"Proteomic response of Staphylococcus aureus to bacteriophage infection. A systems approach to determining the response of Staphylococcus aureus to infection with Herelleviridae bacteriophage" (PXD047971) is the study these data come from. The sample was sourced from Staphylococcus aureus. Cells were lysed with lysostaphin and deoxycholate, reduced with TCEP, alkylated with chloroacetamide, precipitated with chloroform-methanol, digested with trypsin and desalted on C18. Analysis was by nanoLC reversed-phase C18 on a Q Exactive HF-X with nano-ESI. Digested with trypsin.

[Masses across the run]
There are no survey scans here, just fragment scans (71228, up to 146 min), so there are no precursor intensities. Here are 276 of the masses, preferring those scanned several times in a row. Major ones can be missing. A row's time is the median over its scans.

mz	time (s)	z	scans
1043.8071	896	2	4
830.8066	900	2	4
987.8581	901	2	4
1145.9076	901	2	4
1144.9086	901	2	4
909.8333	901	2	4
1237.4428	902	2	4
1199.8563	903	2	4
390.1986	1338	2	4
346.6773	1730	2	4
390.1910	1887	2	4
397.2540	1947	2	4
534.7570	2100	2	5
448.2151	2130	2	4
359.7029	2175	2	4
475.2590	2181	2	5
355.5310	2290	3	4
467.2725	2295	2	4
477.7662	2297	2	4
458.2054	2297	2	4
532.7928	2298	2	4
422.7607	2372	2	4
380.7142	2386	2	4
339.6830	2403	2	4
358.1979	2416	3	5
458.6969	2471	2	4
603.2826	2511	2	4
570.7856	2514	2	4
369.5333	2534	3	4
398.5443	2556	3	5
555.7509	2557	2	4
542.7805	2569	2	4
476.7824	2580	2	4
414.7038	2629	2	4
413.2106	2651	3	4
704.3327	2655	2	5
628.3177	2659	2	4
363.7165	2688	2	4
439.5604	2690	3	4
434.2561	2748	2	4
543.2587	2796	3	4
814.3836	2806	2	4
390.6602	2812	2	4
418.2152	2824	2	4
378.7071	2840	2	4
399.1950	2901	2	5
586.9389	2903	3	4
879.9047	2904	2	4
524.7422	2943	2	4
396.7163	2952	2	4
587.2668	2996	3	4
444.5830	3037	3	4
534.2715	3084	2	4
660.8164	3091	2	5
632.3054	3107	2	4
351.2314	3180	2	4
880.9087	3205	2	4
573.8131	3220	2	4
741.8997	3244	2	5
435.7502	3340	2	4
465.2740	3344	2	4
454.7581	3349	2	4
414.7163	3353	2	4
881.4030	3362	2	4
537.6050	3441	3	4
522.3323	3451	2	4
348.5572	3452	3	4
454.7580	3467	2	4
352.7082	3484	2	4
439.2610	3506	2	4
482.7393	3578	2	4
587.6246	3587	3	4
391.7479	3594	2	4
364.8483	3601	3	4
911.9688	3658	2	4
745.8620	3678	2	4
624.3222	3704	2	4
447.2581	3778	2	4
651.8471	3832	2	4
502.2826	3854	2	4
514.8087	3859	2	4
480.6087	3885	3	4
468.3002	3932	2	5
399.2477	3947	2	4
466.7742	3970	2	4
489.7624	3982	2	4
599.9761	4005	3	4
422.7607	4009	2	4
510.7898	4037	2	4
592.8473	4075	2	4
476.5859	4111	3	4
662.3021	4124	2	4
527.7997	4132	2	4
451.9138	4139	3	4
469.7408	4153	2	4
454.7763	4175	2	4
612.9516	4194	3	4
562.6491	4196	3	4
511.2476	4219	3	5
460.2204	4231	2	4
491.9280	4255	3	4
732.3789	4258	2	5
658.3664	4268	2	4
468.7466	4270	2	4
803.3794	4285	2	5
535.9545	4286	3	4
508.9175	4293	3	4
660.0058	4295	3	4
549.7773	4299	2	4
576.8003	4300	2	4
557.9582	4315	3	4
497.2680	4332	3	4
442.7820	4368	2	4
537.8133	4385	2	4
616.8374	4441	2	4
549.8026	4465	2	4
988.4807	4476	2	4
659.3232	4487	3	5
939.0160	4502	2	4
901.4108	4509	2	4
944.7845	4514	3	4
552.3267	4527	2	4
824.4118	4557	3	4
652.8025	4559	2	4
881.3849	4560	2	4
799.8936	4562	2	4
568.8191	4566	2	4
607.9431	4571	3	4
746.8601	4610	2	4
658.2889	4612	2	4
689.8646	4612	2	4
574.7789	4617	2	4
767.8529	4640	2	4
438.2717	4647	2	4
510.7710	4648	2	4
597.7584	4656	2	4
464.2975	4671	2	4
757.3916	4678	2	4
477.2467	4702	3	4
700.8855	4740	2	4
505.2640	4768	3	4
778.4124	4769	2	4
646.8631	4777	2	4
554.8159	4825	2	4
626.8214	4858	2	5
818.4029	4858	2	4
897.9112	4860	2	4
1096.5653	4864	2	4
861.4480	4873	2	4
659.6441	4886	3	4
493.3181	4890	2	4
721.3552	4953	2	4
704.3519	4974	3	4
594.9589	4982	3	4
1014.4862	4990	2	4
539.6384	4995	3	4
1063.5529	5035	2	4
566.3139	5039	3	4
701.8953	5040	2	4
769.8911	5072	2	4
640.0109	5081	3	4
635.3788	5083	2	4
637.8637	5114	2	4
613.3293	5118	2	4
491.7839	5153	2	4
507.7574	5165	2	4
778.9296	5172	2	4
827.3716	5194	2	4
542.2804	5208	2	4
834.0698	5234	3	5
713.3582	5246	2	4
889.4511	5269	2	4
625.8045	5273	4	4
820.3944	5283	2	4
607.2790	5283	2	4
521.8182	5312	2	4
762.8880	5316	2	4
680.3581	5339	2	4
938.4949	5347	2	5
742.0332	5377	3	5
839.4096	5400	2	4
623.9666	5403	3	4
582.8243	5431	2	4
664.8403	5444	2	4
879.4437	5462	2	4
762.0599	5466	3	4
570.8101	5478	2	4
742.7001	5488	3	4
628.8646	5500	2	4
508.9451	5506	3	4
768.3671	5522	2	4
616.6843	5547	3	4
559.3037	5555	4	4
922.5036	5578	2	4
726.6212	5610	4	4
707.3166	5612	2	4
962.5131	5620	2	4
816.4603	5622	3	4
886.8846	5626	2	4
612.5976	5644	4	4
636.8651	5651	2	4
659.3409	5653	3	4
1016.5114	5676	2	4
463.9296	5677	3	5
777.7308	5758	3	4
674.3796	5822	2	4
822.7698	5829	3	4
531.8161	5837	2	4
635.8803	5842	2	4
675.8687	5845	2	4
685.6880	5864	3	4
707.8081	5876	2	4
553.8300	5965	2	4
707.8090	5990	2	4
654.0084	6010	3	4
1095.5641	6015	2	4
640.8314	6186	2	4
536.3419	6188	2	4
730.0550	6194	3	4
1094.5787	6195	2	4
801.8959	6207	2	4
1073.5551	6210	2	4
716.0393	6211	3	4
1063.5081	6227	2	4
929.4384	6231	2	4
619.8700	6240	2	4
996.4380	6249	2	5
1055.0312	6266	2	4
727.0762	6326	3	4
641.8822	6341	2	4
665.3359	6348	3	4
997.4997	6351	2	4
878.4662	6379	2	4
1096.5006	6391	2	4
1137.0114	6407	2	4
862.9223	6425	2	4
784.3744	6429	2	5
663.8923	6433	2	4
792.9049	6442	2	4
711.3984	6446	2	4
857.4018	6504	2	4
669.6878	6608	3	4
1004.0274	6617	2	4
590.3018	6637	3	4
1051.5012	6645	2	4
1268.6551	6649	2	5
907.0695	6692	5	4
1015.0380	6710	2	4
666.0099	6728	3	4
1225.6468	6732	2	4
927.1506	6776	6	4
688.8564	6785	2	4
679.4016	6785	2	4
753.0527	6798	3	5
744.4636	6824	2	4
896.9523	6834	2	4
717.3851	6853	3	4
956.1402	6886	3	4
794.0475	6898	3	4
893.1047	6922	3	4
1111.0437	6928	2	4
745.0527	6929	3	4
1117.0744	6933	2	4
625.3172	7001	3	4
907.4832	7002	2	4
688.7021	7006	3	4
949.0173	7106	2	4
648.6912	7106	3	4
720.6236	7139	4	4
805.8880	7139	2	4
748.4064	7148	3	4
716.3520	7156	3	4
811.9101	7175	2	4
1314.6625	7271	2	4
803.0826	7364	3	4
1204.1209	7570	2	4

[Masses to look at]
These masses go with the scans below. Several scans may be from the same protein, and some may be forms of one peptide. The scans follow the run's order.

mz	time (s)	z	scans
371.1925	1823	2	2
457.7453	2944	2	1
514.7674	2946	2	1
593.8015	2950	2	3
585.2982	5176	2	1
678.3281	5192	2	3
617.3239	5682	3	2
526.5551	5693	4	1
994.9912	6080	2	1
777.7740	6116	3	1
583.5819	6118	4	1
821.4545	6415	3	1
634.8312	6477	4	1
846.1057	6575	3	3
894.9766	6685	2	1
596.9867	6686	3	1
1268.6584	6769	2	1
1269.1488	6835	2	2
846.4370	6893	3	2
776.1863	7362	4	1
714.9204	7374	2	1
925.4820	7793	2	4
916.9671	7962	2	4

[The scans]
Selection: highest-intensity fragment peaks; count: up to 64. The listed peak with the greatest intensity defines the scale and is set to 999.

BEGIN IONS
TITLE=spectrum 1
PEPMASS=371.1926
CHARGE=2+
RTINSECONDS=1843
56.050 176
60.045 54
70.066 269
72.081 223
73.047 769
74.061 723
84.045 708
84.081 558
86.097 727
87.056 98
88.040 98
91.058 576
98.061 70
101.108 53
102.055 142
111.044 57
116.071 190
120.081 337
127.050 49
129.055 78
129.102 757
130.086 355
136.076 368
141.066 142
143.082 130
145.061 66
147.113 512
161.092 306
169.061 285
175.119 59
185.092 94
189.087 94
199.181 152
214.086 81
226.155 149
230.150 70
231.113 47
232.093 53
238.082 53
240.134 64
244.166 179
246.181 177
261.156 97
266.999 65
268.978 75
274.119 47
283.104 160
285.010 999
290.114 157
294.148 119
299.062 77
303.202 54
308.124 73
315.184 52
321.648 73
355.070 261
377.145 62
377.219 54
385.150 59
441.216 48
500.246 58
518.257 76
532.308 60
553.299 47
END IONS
Matched peaks: no assignments
Proposed sequence: not identified

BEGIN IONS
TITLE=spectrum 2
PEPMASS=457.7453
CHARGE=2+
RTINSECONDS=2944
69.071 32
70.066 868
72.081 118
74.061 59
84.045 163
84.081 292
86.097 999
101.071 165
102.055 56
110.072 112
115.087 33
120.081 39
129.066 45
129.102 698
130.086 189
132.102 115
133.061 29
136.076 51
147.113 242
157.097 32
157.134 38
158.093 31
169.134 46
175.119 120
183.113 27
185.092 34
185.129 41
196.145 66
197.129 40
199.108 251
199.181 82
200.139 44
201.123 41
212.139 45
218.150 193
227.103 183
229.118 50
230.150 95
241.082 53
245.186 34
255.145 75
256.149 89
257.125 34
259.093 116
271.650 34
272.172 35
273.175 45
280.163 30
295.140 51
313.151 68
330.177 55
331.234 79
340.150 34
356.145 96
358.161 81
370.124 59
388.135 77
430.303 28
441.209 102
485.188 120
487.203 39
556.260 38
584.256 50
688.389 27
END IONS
Matched peaks: 147.113 y1, 218.150 y2, 331.234 y3, 430.303 y4, 688.389 y6, 227.103 b2, 356.145 b3, 485.188 b4, 584.256 b5, 129.102 y1-H2O, 130.086 y1-NH3, 200.139 y2-H2O, 201.123 y2-NH3, 199.108 a2, 556.260 a5, 157.134 int. IA-CO, 185.129 int. IA, 229.118 int. EV, 241.082 int. EE-H2O, 259.093 int. EE, 340.150 int. EEV-H2O, 358.161 int. EEV, 370.124 int. EEE-H2O, 388.135 int. EEE, 487.203 int. EEEV, 70.066 Imm-P, 72.081 Imm-V, 84.045 Imm-E-H2O, 84.081 Imm-K-NH3, 86.097 Imm-L/I, 102.055 Imm-E
Proposed sequence: PEEEVIAK (99%)
Protein: Elongation factor G (fusA, P68790)

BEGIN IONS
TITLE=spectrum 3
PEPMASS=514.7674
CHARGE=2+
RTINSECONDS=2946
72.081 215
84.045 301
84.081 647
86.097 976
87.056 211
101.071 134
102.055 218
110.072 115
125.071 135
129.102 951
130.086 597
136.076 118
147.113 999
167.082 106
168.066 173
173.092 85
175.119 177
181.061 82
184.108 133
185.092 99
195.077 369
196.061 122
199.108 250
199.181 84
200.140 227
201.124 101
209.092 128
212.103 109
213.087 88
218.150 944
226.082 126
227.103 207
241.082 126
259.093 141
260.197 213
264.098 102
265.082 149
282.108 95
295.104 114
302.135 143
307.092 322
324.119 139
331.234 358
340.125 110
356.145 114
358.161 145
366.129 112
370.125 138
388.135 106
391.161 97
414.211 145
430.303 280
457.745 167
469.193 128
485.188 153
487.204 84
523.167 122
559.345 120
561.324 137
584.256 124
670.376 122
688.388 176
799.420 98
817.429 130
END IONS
Compared with scan 2, this peptide measures about 114.04 Da heavier. Recurring here: scan 2's y1, y2, y3, y4 and y6.
Matched peaks: 147.113 y1, 218.150 y2, 331.234 y3, 430.303 y4, 559.345 y5, 688.388 y6, 817.429 y7, 457.745 y8^2+, 212.103 b2, 129.102 y1-H2O, 130.086 y1-NH3, 200.140 y2-H2O, 201.124 y2-NH3, 670.376 y6-H2O, 799.420 y7-H2O, 195.077 b2-NH3, 324.119 b3-NH3, 87.056 a1, 184.108 a2, 199.108 int. PE-CO, 209.092 int. PE-H2O, 227.103 int. PE, 241.082 int. EE-H2O, 259.093 int. EE, 356.145 int. PEE, 358.161 int. EEV, 370.125 int. EEE-H2O, 388.135 int. EEE, 485.188 int. PEEE, 487.204 int. EEEV, 584.256 int. PEEEV, 72.081 Imm-V, 84.045 Imm-E-H2O, 84.081 Imm-K-NH3, 86.097 Imm-L/I, 102.055 Imm-E
Proposed sequence: NPEEEVIAK (99%)
Protein: Elongation factor G (fusA, P68790)

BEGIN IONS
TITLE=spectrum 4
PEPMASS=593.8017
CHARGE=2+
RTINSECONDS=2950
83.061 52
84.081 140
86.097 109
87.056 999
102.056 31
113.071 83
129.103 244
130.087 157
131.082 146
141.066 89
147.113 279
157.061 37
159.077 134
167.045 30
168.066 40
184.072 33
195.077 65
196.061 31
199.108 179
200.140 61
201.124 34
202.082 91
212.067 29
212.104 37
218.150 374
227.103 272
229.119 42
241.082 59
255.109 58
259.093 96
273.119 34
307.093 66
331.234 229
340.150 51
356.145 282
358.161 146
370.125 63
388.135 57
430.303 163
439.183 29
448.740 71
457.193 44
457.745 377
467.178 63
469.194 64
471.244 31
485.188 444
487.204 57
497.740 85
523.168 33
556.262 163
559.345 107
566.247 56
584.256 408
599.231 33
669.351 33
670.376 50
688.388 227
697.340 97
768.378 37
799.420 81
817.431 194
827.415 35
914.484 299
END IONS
Compared with scan 3, this peptide measures about 158.07 Da heavier. Shared peaks include that scan's y1, y2, y3, y4, y5, y6, y7 and y8^2+.
Matched peaks: 147.113 y1, 218.150 y2, 331.234 y3, 430.303 y4, 559.345 y5, 688.388 y6, 817.431 y7, 914.484 y8, 457.745 y8^2+, 159.077 b2, 273.119 b3, 129.103 y1-H2O, 130.087 y1-NH3, 200.140 y2-H2O, 201.124 y2-NH3, 670.376 y6-H2O, 799.420 y7-H2O, 448.740 y8-H2O^2+, 141.066 b2-H2O, 255.109 b3-H2O, 131.082 a2, 340.150 int. EEV-H2O, 356.145 int. PEE, 358.161 int. EEV, 370.125 int. EEE-H2O, 388.135 int. EEE, 471.244 int. EEVI, 485.188 int. PEEE, 487.204 int. EEEV, 584.256 int. PEEEV, 697.340 int. PEEEVI, 84.081 Imm-K-NH3, 86.097 Imm-L/I, 87.056 Imm-N, 102.056 Imm-E
Proposed sequence: ASNPEEEVIAK (99%)
Protein: Elongation factor G (fusA, P68790)

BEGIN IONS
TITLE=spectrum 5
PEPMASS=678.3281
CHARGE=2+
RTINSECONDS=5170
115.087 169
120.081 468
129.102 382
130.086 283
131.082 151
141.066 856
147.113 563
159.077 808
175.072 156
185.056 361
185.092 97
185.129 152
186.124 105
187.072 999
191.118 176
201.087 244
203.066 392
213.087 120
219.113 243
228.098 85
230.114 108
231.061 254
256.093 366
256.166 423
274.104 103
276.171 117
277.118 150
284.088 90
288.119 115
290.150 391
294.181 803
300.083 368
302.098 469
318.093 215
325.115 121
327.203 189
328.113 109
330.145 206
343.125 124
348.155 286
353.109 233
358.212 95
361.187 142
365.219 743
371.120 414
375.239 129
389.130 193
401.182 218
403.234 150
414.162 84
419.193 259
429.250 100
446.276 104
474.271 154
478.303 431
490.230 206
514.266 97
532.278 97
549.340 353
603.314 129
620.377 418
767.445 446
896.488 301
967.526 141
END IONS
Matched peaks: 147.113 y1, 294.181 y2, 365.219 y3, 478.303 y4, 549.340 y5, 620.377 y6, 767.445 y7, 896.488 y8, 967.526 y9, 187.072 b2, 302.098 b3, 389.130 b4, 129.102 y1-H2O, 130.086 y1-NH3, 276.171 y2-H2O, 284.088 b3-H2O, 371.120 b4-H2O, 159.077 a2, 274.104 a3, 175.072 int. DS-CO, 185.056 int. DS-H2O, 185.129 int. AL, 191.118 int. FA-CO, 201.087 int. AE, 203.066 int. DS, 219.113 int. FA, 231.061 int. DD, 256.166 int. AAL, 277.118 int. EF, 288.119 int. SAE, 290.150 int. FAA, 300.083 int. DDS-H2O, 318.093 int. DDS, 327.203 int. AALA, 330.145 int. AEF-H2O, 348.155 int. AEF, 403.234 int. FAAL, 419.193 int. AEFA, 120.081 Imm-F
Proposed sequence: ADDSAEFAALAFK (99%)
Protein: Elongation factor G (fusA, P68790)

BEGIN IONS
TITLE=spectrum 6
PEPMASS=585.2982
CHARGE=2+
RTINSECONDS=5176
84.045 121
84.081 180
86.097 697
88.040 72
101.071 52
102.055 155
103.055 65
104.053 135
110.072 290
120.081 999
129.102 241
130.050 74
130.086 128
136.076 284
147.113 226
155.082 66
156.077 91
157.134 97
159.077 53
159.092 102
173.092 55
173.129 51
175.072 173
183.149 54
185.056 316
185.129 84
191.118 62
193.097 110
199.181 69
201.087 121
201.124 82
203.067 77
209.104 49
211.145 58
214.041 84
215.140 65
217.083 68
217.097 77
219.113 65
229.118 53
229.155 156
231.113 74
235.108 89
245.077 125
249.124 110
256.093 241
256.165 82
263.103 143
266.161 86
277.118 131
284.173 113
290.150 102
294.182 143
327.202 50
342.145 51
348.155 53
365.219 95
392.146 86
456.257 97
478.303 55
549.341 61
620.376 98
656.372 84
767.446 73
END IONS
Compared with scan 5, the neutral mass is about 186.06 Da lighter. Shared peaks include that scan's y1, y2, y3, y4, y5, y6 and y7. Moved by the same mass: scan 5's b4 to 203.067 (b2 here).
Matched peaks: 147.113 y1, 294.182 y2, 365.219 y3, 478.303 y4, 549.341 y5, 620.376 y6, 767.446 y7, 203.067 b2, 129.102 y1-H2O, 130.086 y1-NH3, 185.056 b2-H2O, 256.093 b3-H2O, 88.040 a1, 175.072 a2, 157.134 int. AL-CO, 159.077 int. SA, 173.092 int. AE-CO, 185.129 int. AL, 191.118 int. FA-CO, 201.087 int. AE, 219.113 int. FA, 249.124 int. EF-CO, 256.165 int. AAL, 277.118 int. EF, 290.150 int. FAA, 327.202 int. AALA, 348.155 int. AEF, 84.045 Imm-E-H2O, 84.081 Imm-K-NH3, 86.097 Imm-L/I, 102.055 Imm-E, 120.081 Imm-F
Proposed sequence: DSAEFAALAFK (99%)
Protein: Elongation factor G (fusA, P68790)

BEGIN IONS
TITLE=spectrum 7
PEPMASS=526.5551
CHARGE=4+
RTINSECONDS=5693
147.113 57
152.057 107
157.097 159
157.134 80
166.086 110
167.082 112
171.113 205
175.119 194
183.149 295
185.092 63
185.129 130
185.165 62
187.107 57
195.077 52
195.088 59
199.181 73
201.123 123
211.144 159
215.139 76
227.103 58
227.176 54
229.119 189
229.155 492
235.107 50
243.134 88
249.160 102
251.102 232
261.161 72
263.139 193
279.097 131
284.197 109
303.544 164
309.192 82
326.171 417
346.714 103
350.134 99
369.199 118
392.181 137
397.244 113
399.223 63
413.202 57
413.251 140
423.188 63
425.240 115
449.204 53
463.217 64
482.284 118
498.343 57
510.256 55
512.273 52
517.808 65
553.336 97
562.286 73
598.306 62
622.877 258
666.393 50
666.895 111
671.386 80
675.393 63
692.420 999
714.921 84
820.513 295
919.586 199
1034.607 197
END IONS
Matched peaks: 175.119 y1, 369.199 y3, 482.284 y4, 692.420 y6, 346.714 y6^2+, 820.513 y7, 919.586 y8, 1034.607 y9, 517.808 y9^2+, 622.877 y11^2+, 666.393 y12^2+, 714.921 y13^2+, 171.113 b2, 284.197 b3, 399.223 b4, 562.286 b5, 675.393 y6-NH3, 326.171 int. PLD, 392.181 int. IDY, 413.202 int. SPLD, 425.240 int. PLDV, 510.256 int. PSPLD, 553.336 int. PLDVK
Proposed sequence: AVIDYLPSPLDVKPIIGHR (99%)
Protein: Elongation factor G (fusA, P68790)

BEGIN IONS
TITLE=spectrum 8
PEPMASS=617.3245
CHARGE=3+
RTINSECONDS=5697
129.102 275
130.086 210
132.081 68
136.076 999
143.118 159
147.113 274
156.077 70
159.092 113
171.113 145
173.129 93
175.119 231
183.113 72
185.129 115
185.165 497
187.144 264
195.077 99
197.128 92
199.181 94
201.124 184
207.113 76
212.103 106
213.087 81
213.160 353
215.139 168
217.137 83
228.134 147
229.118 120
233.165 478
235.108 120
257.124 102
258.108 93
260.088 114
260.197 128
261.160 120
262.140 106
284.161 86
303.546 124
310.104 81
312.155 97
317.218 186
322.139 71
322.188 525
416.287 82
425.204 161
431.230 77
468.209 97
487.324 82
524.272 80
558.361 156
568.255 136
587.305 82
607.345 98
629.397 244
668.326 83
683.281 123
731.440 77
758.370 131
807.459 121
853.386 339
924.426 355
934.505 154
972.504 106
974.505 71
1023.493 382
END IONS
Matched peaks: 147.113 y1, 260.197 y2, 317.218 y3, 416.287 y4, 487.324 y5, 558.361 y6, 629.397 y7, 258.108 b2, 129.102 y1-H2O, 130.086 y1-NH3, 468.209 b4-H2O, 668.326 b6-H2O, 228.134 int. AVG, 260.088 int. SGD, 136.076 Imm-Y
Proposed sequence: QEIDTVYSGDIAAAVGLK (90%)
Protein: Elongation factor G (fusA, P68790)

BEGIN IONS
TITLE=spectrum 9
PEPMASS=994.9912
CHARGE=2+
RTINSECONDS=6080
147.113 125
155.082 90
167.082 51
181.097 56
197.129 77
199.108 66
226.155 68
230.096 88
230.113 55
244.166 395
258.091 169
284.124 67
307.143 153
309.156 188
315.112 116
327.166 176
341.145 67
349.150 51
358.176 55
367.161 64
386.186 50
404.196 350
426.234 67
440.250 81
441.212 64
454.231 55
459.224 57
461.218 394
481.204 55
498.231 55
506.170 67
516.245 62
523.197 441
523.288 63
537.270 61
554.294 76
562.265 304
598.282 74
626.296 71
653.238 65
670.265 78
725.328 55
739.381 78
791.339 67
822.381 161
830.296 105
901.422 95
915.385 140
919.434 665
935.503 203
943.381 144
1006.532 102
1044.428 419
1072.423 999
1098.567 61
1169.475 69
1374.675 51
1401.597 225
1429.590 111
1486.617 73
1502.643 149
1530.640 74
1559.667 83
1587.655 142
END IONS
Matched peaks: 147.113 y1, 523.288 y5, 626.296 y6, 739.381 y7, 935.503 y9, 1098.567 y10, 1374.675 y12, 516.245 b5, 284.124 b3-NH3, 498.231 b5-H2O, 598.282 b6-NH3
Proposed sequence: QATTNVEFYPVLCGTAFK (90%)
Protein: Elongation factor G (fusA, P68790)

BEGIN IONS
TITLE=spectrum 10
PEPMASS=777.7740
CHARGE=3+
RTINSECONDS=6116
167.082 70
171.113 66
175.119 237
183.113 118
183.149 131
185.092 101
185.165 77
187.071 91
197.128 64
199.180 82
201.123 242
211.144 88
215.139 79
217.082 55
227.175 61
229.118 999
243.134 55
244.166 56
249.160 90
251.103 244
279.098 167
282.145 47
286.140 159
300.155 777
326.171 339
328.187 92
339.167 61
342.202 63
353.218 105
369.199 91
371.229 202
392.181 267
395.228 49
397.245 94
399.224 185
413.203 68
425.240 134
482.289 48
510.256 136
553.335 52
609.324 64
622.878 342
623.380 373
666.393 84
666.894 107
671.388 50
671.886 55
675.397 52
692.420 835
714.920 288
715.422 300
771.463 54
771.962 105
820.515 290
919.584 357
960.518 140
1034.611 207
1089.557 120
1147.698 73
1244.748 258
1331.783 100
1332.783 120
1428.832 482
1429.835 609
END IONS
Against scan 7, this peptide measures about 228.11 Da heavier. Shared peaks include scan 7's y4, y6, y7, y8, y9, y11^2+, y12^2+ and y13^2+. Moved by the same mass: scan 7's b2 to 399.224 (b4 here).
Matched peaks: 175.119 y1, 369.199 y3, 482.289 y4, 692.420 y6, 820.515 y7, 919.584 y8, 1034.611 y9, 1147.698 y10, 1244.748 y11, 622.878 y11^2+, 1331.783 y12, 666.393 y12^2+, 1428.832 y13, 714.920 y13^2+, 771.463 y14^2+, 229.118 b2, 300.155 b3, 399.224 b4, 675.397 y6-NH3, 282.145 b3-H2O, 609.324 b6-H2O, 201.123 a2, 371.229 a4, 167.082 int. PS-H2O, 171.113 int. AV, 183.149 int. LP-CO, 185.092 int. PS, 187.071 int. DA, 199.180 int. II-CO, 211.144 int. LP, 227.175 int. II, 251.103 int. DY-CO, 279.098 int. DY, 286.140 int. DAV, 326.171 int. PLD, 328.187 int. VID, 392.181 int. IDY, 395.228 int. LPSP, 413.203 int. SPLD, 425.240 int. PLDV, 510.256 int. PSPLD, 553.335 int. PLDVK, 623.380 y11^2+ 13C, 666.894 y12^2+ 13C, 715.422 y13^2+ 13C, 1332.783 y12 13C, 1429.835 y13 13C
Proposed sequence: LDAVIDYLPSPLDVKPIIGHR (99%)
Protein: Elongation factor G (fusA, P68790)

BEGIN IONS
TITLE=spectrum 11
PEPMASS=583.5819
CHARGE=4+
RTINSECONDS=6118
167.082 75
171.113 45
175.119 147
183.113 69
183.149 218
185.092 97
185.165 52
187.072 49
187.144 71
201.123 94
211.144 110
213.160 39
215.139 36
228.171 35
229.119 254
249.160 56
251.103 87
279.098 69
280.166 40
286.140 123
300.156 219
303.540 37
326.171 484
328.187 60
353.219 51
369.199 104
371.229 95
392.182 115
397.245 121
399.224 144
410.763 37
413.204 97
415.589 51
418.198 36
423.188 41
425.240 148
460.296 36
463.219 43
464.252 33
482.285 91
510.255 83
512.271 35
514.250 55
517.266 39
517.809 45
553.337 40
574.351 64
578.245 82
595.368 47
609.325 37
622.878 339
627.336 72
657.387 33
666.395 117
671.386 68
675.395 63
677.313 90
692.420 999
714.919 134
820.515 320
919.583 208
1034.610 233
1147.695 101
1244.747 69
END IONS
The same neutral mass as scan 10, in a different charge state and at about the same time. Shared peaks include that scan's y7, y8, y9, y10, y11, y11^2+, y12^2+ and y13^2+.
Matched peaks: 175.119 y1, 369.199 y3, 482.285 y4, 595.368 y5, 692.420 y6, 820.515 y7, 410.763 y7^2+, 919.583 y8, 460.296 y8^2+, 1034.610 y9, 517.809 y9^2+, 1147.695 y10, 574.351 y10^2+, 1244.747 y11, 622.878 y11^2+, 415.589 y11^3+, 666.395 y12^2+, 714.919 y13^2+, 229.119 b2, 300.156 b3, 399.224 b4, 627.336 b6, 675.395 y6-NH3, 657.387 y12-H2O^2+, 609.325 b6-H2O, 201.123 a2, 371.229 a4, 167.082 int. PS-H2O, 171.113 int. AV, 183.149 int. LP-CO, 185.092 int. PS, 185.165 int. VI-CO, 187.072 int. DA, 211.144 int. LP, 213.160 int. VI, 228.171 int. VK, 251.103 int. DY-CO, 279.098 int. DY, 286.140 int. DAV, 326.171 int. PLD, 328.187 int. VID, 392.182 int. IDY, 413.204 int. SPLD, 425.240 int. PLDV, 510.255 int. PSPLD, 553.337 int. PLDVK
Proposed sequence: LDAVIDYLPSPLDVKPIIGHR (99%)
Protein: Elongation factor G (fusA, P68790)

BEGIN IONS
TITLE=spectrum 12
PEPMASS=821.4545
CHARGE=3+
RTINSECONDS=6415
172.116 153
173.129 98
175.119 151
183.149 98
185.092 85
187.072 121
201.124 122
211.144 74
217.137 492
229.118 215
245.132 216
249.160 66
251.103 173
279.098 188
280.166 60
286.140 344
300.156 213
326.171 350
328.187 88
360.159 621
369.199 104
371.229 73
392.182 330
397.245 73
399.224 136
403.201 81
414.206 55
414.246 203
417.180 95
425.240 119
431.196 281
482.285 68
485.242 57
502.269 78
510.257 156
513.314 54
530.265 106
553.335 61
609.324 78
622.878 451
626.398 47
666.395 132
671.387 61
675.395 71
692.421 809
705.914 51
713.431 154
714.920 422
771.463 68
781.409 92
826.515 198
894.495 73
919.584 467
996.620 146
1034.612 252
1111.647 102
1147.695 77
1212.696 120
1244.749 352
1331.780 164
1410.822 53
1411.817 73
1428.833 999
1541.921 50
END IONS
Against scan 10, the neutral mass is about 131.04 Da heavier. Shared peaks include scan 10's y10, y11, y11^2+, y12, y12^2+, y13, y13^2+ and y14^2+. Moved by the same mass: that scan's b2 to 360.159 (b3 here), b3 to 431.196 (b4 here), b4 to 530.265 (b5 here).
Matched peaks: 175.119 y1, 369.199 y3, 482.285 y4, 692.421 y6, 919.584 y8, 1034.612 y9, 1147.695 y10, 1244.749 y11, 622.878 y11^2+, 1331.780 y12, 666.395 y12^2+, 1428.833 y13, 714.920 y13^2+, 1541.921 y14, 771.463 y14^2+, 245.132 b2, 360.159 b3, 431.196 b4, 530.265 b5, 675.395 y6-NH3, 1410.822 y13-H2O, 1411.817 y13-NH3, 705.914 y13-H2O^2+, 217.137 a2, 403.201 a4, 502.269 a5, 183.149 int. LP-CO, 185.092 int. PS, 187.072 int. DA, 201.124 int. LD-CO, 211.144 int. LP, 229.118 int. LD, 251.103 int. DY-CO, 279.098 int. DY, 286.140 int. DAV, 300.156 int. LDA, 326.171 int. PLD, 328.187 int. VID, 392.182 int. IDY, 399.224 int. LDAV, 425.240 int. PLDV, 510.257 int. PSPLD, 553.335 int. PLDVK, 609.324 int. PSPLDV
Proposed sequence: MLDAVIDYLPSPLDVKPIIGHR (99%)
Protein: Elongation factor G (fusA, P68790)
Further peaks fit a co-eluting peptide: AGLGMTDGILSLVPAAR, 2+, precursor 821.45. Ions: 414.246 y4, 513.314 y5, 626.398 y6, 713.431 y7, 826.515 y8, 996.620 y10, 1111.647 y11, 1212.696 y12

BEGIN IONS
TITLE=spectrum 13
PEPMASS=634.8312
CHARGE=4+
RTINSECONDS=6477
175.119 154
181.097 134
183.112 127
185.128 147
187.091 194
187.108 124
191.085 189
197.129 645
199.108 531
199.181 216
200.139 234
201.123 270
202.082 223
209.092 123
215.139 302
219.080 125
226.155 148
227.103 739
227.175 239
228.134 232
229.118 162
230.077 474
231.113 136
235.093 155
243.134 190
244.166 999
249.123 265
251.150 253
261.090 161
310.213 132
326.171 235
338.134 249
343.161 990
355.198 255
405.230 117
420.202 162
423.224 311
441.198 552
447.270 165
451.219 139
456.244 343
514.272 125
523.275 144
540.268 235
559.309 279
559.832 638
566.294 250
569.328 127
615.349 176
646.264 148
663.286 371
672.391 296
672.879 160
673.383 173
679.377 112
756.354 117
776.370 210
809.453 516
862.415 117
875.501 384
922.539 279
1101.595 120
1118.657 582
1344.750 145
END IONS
Matched peaks: 244.166 y2, 187.108 y3^2+, 559.309 y5, 672.391 y6, 809.453 y7, 405.230 y7^2+, 922.539 y8, 1118.657 y10, 559.832 y10^2+, 1344.750 y12, 672.879 y12^2+, 230.077 b2, 343.161 b3, 456.244 b4, 569.328 b5, 226.155 y2-H2O, 355.198 y3-H2O, 615.349 y11-H2O^2+, 202.082 a2, 310.213 int. PVI, 326.171 int. EPV, 423.224 int. PEPV, 447.270 int. PVIH, 673.383 y12^2+ 13C
Proposed sequence: NDIILESMEFPEPVIHLSVEPK (99%)
Protein: Elongation factor G (fusA, P68790)

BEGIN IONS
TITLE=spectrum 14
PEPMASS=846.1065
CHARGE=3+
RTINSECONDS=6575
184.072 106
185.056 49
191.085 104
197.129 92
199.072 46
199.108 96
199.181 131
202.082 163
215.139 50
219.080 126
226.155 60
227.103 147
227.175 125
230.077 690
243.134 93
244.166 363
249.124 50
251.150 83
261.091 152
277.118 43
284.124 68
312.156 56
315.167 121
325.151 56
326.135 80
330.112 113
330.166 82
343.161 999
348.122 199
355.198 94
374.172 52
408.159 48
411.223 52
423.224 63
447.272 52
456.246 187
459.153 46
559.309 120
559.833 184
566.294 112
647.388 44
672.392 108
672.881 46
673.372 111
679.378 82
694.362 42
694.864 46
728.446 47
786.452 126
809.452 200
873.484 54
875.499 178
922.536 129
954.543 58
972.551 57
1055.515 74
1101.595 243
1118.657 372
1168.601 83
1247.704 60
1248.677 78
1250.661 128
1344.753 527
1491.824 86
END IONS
The same neutral mass as scan 13, in a different charge state, but 2 min later. The peaks in common include scan 13's y5, y6, y7, y8, y10, y10^2+, y12 and y12^2+.
Matched peaks: 244.166 y2, 559.309 y5, 672.392 y6, 809.452 y7, 922.536 y8, 1118.657 y10, 559.833 y10^2+, 1247.704 y11, 1344.753 y12, 672.881 y12^2+, 1491.824 y13, 230.077 b2, 343.161 b3, 456.246 b4, 226.155 y2-H2O, 355.198 y3-H2O, 325.151 b3-H2O, 326.135 b3-NH3, 202.082 a2, 315.167 a3, 191.085 int. SM-CO, 197.129 int. PV, 199.108 int. PE-CO, 199.181 int. II-CO, 215.139 int. LE-CO, 219.080 int. SM, 227.103 int. PE, 227.175 int. II, 243.134 int. LE, 249.124 int. EF-CO, 251.150 int. IH, 261.091 int. ME, 277.118 int. EF, 312.156 int. LES-H2O, 330.112 int. ESM-H2O, 330.166 int. LES, 348.122 int. ESM, 374.172 int. EFP, 408.159 int. MEF, 423.224 int. PEPV, 447.272 int. PVIH, 647.388 int. PVIHLS, 673.372 int. PEPVIH
Proposed sequence: NDIILESMEFPEPVIHLSVEPK (99%)
Protein: Elongation factor G (fusA, P68790)

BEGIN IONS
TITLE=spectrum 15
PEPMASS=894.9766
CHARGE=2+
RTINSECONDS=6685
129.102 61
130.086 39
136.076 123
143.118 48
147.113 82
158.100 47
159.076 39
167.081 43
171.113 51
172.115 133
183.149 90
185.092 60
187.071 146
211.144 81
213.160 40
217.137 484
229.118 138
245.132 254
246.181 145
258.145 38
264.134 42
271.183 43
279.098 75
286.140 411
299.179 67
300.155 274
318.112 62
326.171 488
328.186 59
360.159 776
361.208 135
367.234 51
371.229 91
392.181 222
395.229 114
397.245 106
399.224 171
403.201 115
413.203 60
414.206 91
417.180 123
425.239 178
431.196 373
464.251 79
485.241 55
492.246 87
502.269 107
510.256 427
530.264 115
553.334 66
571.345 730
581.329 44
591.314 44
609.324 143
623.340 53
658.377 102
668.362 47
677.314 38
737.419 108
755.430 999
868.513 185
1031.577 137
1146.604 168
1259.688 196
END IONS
Against scan 12, this peptide measures about 673.40 Da lighter. Recurring here: scan 12's b2, b3, b4 and b5. Moved by the same mass: that scan's y8 to 246.181 (y2 here), y9 to 361.208 (y3 here), y11 to 571.345 (y5 here), y12 to 658.377 (y6 here), y13 to 755.430 (y7 here).
Matched peaks: 147.113 y1, 246.181 y2, 361.208 y3, 571.345 y5, 658.377 y6, 755.430 y7, 868.513 y8, 1031.577 y9, 1146.604 y10, 1259.688 y11, 245.132 b2, 360.159 b3, 431.196 b4, 530.264 b5, 129.102 y1-H2O, 130.086 y1-NH3, 553.334 y5-H2O, 737.419 y7-H2O, 217.137 a2, 403.201 a4, 502.269 a5, 143.118 int. AV-CO, 159.076 int. DA-CO, 167.081 int. PS-H2O, 171.113 int. AV, 183.149 int. LP-CO, 185.092 int. PS, 187.071 int. DA, 211.144 int. LP, 213.160 int. VI, 229.118 int. LD, 279.098 int. DY, 286.140 int. DAV, 300.155 int. LDA, 326.171 int. PLD, 328.186 int. VID, 392.181 int. IDY, 395.229 int. LPSP, 399.224 int. LDAV, 413.203 int. SPLD, 425.239 int. PLDV, 510.256 int. PSPLD, 609.324 int. PSPLDV, 136.076 Imm-Y
Proposed sequence: MLDAVIDYLPSPLDVK (99%)
Protein: Elongation factor G (fusA, P68790)

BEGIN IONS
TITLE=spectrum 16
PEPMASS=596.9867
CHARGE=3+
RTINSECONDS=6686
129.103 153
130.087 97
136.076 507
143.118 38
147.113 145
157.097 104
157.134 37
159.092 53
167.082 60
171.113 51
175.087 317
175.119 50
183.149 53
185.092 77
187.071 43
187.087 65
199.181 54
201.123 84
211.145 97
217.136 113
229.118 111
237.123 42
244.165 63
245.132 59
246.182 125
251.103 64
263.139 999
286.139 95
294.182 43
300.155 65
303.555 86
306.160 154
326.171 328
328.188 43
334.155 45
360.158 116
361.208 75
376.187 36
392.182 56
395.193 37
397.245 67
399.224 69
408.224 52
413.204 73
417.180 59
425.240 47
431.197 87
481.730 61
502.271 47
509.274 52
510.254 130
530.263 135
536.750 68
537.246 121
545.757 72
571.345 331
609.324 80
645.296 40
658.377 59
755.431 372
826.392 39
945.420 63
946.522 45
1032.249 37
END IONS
The same neutral mass as scan 15, in a different charge state and at about the same time. Recurring here: scan 15's b4, b5, y1, y2, y3, y5, y6 and y7.
Matched peaks: 147.113 y1, 246.182 y2, 361.208 y3, 571.345 y5, 658.377 y6, 755.431 y7, 245.132 b2, 360.158 b3, 431.197 b4, 530.263 b5, 129.103 y1-H2O, 130.087 y1-NH3, 217.136 a2, 502.271 a5, 286.139 int. DAV, 300.155 int. LDA, 326.171 int. PLD, 328.188 int. VID, 392.182 int. IDY, 399.224 int. LDAV, 413.204 int. SPLD, 425.240 int. PLDV, 510.254 int. PSPLD, 609.324 int. PSPLDV, 136.076 Imm-Y
Proposed sequence: MLDAVIDYLPSPLDVK (99%)
Protein: Elongation factor G (fusA, P68790)

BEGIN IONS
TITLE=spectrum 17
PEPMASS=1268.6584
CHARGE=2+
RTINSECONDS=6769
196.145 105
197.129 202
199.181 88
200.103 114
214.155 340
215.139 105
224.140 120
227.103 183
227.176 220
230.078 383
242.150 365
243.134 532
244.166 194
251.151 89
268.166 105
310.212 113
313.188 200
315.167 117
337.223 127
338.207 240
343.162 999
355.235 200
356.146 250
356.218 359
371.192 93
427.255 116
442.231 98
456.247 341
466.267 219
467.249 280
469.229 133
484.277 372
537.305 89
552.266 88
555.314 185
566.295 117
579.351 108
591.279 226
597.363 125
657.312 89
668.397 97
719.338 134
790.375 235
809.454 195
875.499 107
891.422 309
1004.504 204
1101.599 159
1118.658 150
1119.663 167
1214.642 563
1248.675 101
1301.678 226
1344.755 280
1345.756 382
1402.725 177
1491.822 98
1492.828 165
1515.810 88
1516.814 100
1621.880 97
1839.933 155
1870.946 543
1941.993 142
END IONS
The same neutral mass as scan 14, in a different charge state, but 3 min later. The peaks in common include scan 14's b2, b3, b4, y2, y7, y10, y12 and y13.
Matched peaks: 244.166 y2, 809.454 y7, 1118.658 y10, 1344.755 y12, 1491.822 y13, 230.078 b2, 343.162 b3, 456.247 b4, 315.167 a3, 310.212 int. PVI, 338.207 int. ILE-H2O, 356.218 int. ILE, 1119.663 y10 13C, 1345.756 y12 13C, 1492.828 y13 13C
Proposed sequence: NDIILESMEFPEPVIHLSVEPK (90%)
Protein: Elongation factor G (fusA, P68790)

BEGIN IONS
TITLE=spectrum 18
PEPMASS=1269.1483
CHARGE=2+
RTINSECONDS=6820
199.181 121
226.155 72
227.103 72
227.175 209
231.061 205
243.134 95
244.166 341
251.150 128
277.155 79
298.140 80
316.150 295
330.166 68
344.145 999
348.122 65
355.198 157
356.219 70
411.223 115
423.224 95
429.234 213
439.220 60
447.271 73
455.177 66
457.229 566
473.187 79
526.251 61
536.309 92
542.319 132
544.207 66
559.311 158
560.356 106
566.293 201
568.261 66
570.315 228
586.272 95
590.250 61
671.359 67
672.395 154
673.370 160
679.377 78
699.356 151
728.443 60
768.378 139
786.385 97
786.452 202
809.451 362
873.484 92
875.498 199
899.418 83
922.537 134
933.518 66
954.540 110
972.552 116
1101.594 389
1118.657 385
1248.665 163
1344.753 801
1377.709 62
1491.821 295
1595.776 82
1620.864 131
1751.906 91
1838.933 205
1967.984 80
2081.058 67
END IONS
Relative to scan 17, the neutral mass is about 0.98 Da heavier. Shared peaks include scan 17's y2, y7, y10, y12 and y13. Moved by the same mass: that scan's b2 to 231.061, b3 to 344.145, b4 to 457.229.
Matched peaks: 244.166 y2, 559.311 y5, 672.395 y6, 809.451 y7, 922.537 y8, 1118.657 y10, 1344.753 y12, 1491.821 y13, 1620.864 y14, 1751.906 y15, 1838.933 y16, 1967.984 y17, 2081.058 y18, 231.061 b2, 344.145 b3, 457.229 b4, 570.315 b5, 699.356 b6, 786.385 b7, 226.155 y2-H2O, 355.198 y3-H2O, 439.220 b4-H2O, 768.378 b7-H2O, 899.418 b8-H2O, 316.150 a3, 429.234 a4, 542.319 a5, 671.359 a6, 199.181 int. II-CO, 227.103 int. PE, 227.175 int. II, 243.134 int. LE, 251.150 int. IH, 330.166 int. LES, 348.122 int. ESM, 356.219 int. ILE, 423.224 int. PEPV, 447.271 int. PVIH, 536.309 int. PEPVI, 560.356 int. PVIHL, 673.370 int. PEPVIH
Proposed sequence: N(deam)DIILESMEFPEPVIHLSVEPK (98%)
Protein: Elongation factor G (fusA, P68790)

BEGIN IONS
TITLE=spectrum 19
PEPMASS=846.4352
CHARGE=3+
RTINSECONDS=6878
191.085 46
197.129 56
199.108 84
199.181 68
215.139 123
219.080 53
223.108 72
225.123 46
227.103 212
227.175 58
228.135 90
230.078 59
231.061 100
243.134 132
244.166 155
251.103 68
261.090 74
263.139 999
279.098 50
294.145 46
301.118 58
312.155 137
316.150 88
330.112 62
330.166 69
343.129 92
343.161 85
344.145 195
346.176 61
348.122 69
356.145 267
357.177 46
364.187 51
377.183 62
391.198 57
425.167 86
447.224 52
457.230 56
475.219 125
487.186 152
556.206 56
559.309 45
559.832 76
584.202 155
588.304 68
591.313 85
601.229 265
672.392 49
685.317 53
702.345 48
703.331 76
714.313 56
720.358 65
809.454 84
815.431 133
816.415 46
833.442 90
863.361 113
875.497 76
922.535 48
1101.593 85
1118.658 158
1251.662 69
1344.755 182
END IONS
The same neutral mass as scan 18, at another charge. Shared peaks include scan 18's b4, y2, y5, y6, y7, y8, y10 and y12.
Matched peaks: 244.166 y2, 559.309 y5, 672.392 y6, 809.454 y7, 922.535 y8, 1118.658 y10, 559.832 y10^2+, 1344.755 y12, 231.061 b2, 344.145 b3, 457.230 b4, 316.150 a3
Proposed sequence: N(deam)DIILESMEFPEPVIHLSVEPK (85%); else another sequence or form (15%)
Protein: Elongation factor G (fusA, P68790)

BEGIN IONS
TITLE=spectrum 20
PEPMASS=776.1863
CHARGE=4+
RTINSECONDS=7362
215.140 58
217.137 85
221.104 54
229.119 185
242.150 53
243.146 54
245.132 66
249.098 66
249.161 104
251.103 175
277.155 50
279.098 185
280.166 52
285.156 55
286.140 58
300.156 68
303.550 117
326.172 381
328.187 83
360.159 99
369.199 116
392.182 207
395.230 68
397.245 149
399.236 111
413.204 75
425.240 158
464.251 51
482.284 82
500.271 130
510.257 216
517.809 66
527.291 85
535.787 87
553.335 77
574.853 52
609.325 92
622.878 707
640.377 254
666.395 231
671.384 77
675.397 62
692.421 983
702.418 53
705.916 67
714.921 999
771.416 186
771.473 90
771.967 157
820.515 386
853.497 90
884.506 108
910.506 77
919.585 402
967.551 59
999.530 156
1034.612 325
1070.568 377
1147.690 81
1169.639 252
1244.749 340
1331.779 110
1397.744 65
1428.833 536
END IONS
Against scan 12, the neutral mass is about 639.37 Da heavier. Shared peaks include scan 12's y9, y10, y11, y11^2+, y12, y12^2+, y13 and y13^2+. Shifted by that mass: that scan's b2 to 884.506 (b8 here), b3 to 999.530 (b9 here), b4 to 1070.568 (b10 here), b5 to 1169.639 (b11 here).
Matched peaks: 369.199 y3, 482.284 y4, 692.421 y6, 820.515 y7, 919.585 y8, 1034.612 y9, 517.809 y9^2+, 1147.690 y10, 1244.749 y11, 622.878 y11^2+, 1331.779 y12, 666.395 y12^2+, 1428.833 y13, 714.921 y13^2+, 910.506 y16^2+, 243.146 b2, 399.236 b4, 527.291 b5, 640.377 b6, 771.416 b7, 884.506 b8, 999.530 b9, 500.271 b9^2+, 1070.568 b10, 535.787 b10^2+, 1169.639 b11, 1397.744 b13, 675.397 y6-NH3, 705.916 y13-H2O^2+, 217.137 int. LM-CO, 229.119 int. LD, 242.150 int. QL, 245.132 int. LM, 249.161 int. YL-CO, 251.103 int. DY-CO, 277.155 int. YL, 279.098 int. DY, 285.156 int. GVQ, 286.140 int. DAV, 300.156 int. LDA, 326.172 int. PLD, 328.187 int. VID, 360.159 int. MLD, 392.182 int. IDY, 395.230 int. LPSP, 413.204 int. SPLD, 425.240 int. PLDV, 510.257 int. PSPLD, 553.335 int. PLDVK, 609.325 int. PSPLDV
Proposed sequence: NKGVQLMLDAVIDYLPSPLDVKPIIGHR (99%)
Protein: Elongation factor G (fusA, P68790)

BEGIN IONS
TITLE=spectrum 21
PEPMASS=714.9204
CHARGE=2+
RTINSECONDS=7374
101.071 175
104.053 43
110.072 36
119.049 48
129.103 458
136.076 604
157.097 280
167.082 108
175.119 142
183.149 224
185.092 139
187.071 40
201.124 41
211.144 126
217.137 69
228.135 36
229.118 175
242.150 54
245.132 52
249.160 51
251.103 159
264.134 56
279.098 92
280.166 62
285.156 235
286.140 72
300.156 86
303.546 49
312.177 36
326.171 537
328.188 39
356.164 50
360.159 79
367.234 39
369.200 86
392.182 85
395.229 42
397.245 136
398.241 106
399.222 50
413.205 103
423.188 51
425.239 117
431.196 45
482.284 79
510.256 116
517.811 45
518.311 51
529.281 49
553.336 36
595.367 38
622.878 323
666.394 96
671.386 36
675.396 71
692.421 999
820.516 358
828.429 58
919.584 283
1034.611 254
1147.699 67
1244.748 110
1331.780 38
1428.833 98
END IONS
Against scan 7, this peptide measures about 674.37 Da lighter. Recurring here: scan 7's y4, y6, y7, y8, y9, y9^2+, y11^2+ and y12^2+.
Matched peaks: 175.119 y1, 312.177 y2, 369.200 y3, 482.284 y4, 595.367 y5, 692.421 y6, 820.516 y7, 919.584 y8, 1034.611 y9, 517.811 y9^2+, 1147.699 y10, 1244.748 y11, 622.878 y11^2+, 1331.780 y12, 666.394 y12^2+, 185.092 b2, 395.229 b4, 510.256 b5, 675.396 y6-NH3, 167.082 b2-H2O, 264.134 b3-H2O, 157.097 a2, 367.234 a4, 1428.833 prec, 183.149 int. PL-CO, 201.124 int. LD-CO, 211.144 int. PL, 229.118 int. LD, 326.171 int. PLD, 328.188 int. LDV, 413.205 int. SPLD, 425.239 int. PLDV, 518.311 int. PIIGH, 553.336 int. PLDVK, 110.072 Imm-H
Proposed sequence: PSPLDVKPIIGHR (99%)
Protein: Elongation factor G (fusA, P68790)

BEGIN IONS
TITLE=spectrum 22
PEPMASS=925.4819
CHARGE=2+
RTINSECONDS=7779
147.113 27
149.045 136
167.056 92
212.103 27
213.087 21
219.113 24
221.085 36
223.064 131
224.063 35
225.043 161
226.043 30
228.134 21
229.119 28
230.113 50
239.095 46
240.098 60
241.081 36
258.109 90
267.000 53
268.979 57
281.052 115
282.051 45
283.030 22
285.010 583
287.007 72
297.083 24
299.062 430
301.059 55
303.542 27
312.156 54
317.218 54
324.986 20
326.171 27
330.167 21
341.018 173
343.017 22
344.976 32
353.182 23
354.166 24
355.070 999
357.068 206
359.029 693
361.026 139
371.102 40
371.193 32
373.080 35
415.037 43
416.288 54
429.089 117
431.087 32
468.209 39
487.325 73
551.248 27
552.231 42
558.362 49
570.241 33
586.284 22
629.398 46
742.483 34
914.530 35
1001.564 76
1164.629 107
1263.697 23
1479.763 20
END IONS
Same neutral mass as scan 8, at another charge, but 35 min later. Shared peaks include that scan's b2, y1, y3, y4, y5, y6 and y7.
Matched peaks: 147.113 y1, 317.218 y3, 416.288 y4, 487.325 y5, 558.362 y6, 629.398 y7, 742.483 y8, 914.530 y10, 1001.564 y11, 1164.629 y12, 1263.697 y13, 1479.763 y15, 258.109 b2, 371.193 b3, 240.098 b2-H2O, 241.081 b2-NH3, 353.182 b3-H2O, 354.166 b3-NH3, 468.209 b4-H2O, 570.241 b5-NH3, 230.113 a2
Proposed sequence: QEIDTVYSGDIAAAVGLK (99%)
Protein: Elongation factor G (fusA, P68790)

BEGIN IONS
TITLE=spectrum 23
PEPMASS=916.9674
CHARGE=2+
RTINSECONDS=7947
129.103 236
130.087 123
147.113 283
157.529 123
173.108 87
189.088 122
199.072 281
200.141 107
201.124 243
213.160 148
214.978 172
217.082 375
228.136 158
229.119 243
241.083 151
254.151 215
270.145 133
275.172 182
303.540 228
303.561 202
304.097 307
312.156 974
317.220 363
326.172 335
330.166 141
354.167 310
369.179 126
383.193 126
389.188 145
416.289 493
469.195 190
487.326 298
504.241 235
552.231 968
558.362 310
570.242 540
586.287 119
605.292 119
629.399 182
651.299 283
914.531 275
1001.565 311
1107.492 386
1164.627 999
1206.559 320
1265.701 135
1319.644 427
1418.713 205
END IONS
Relative to scan 22, the neutral mass is about 17.03 Da lighter. Shared peaks include scan 22's y3, y4, y5, y6, y7, y10, y11 and y12. Shifted by that mass: scan 22's b2 to 241.083, b3 to 354.167.
Matched peaks: 147.113 y1, 317.220 y3, 416.289 y4, 487.326 y5, 558.362 y6, 629.399 y7, 914.531 y10, 1001.565 y11, 1164.627 y12, 241.083 b2, 354.167 b3, 469.195 b4, 570.242 b5, 129.103 y1-H2O, 130.087 y1-NH3, 552.231 b5-H2O, 651.299 b6-H2O, 326.172 a3, 189.088 int. DT-CO, 199.072 int. DT-H2O, 201.124 int. TV, 217.082 int. DT, 228.136 int. AVG, 229.119 int. ID, 312.156 int. IDT-H2O, 330.166 int. IDT
Proposed sequence: (pyro)-QEIDTVYSGDIAAAVGLK (99%)
Protein: Elongation factor G (fusA, P68790)

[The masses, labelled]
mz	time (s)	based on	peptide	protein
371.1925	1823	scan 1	unlabelled	-
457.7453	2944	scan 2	PEEEVIAK	fusA
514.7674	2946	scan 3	NPEEEVIAK	fusA
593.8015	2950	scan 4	ASNPEEEVIAK	fusA
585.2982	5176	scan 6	DSAEFAALAFK	fusA
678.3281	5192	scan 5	ADDSAEFAALAFK	fusA
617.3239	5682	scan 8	QEIDTVYSGDIAAAVGLK	fusA
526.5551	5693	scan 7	AVIDYLPSPLDVKPIIGHR	fusA
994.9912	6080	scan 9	QATTNVEFYPVLCGTAFK	fusA
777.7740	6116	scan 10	LDAVIDYLPSPLDVKPIIGHR	fusA
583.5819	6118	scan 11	LDAVIDYLPSPLDVKPIIGHR	fusA
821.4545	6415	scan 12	MLDAVIDYLPSPLDVKPIIGHR	fusA
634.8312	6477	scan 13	NDIILESMEFPEPVIHLSVEPK	fusA
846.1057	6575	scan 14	NDIILESMEFPEPVIHLSVEPK	fusA
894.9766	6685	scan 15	MLDAVIDYLPSPLDVK	fusA
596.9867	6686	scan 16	MLDAVIDYLPSPLDVK	fusA
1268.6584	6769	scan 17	NDIILESMEFPEPVIHLSVEPK	fusA
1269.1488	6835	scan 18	N(deam)DIILESMEFPEPVIHLSVEPK	fusA
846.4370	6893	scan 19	N(deam)DIILESMEFPEPVIHLSVEPK	fusA
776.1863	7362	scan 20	NKGVQLMLDAVIDYLPSPLDVKPIIGHR	fusA
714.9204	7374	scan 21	PSPLDVKPIIGHR	fusA
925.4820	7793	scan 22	QEIDTVYSGDIAAAVGLK	fusA
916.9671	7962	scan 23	(pyro)-QEIDTVYSGDIAAAVGLK	fusA

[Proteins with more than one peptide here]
- Scans 2, 3, 4, 5, 6, 7, 8, 9, 10, 11, 12, 13, 14, 15, 16, 17, 18, 19, 20, 21, 22 and 23: 14 peptides of Elongation factor G (fusA, P68790). These scans cover residues 246-315, 364-381 and 394-415 of its 693 residues.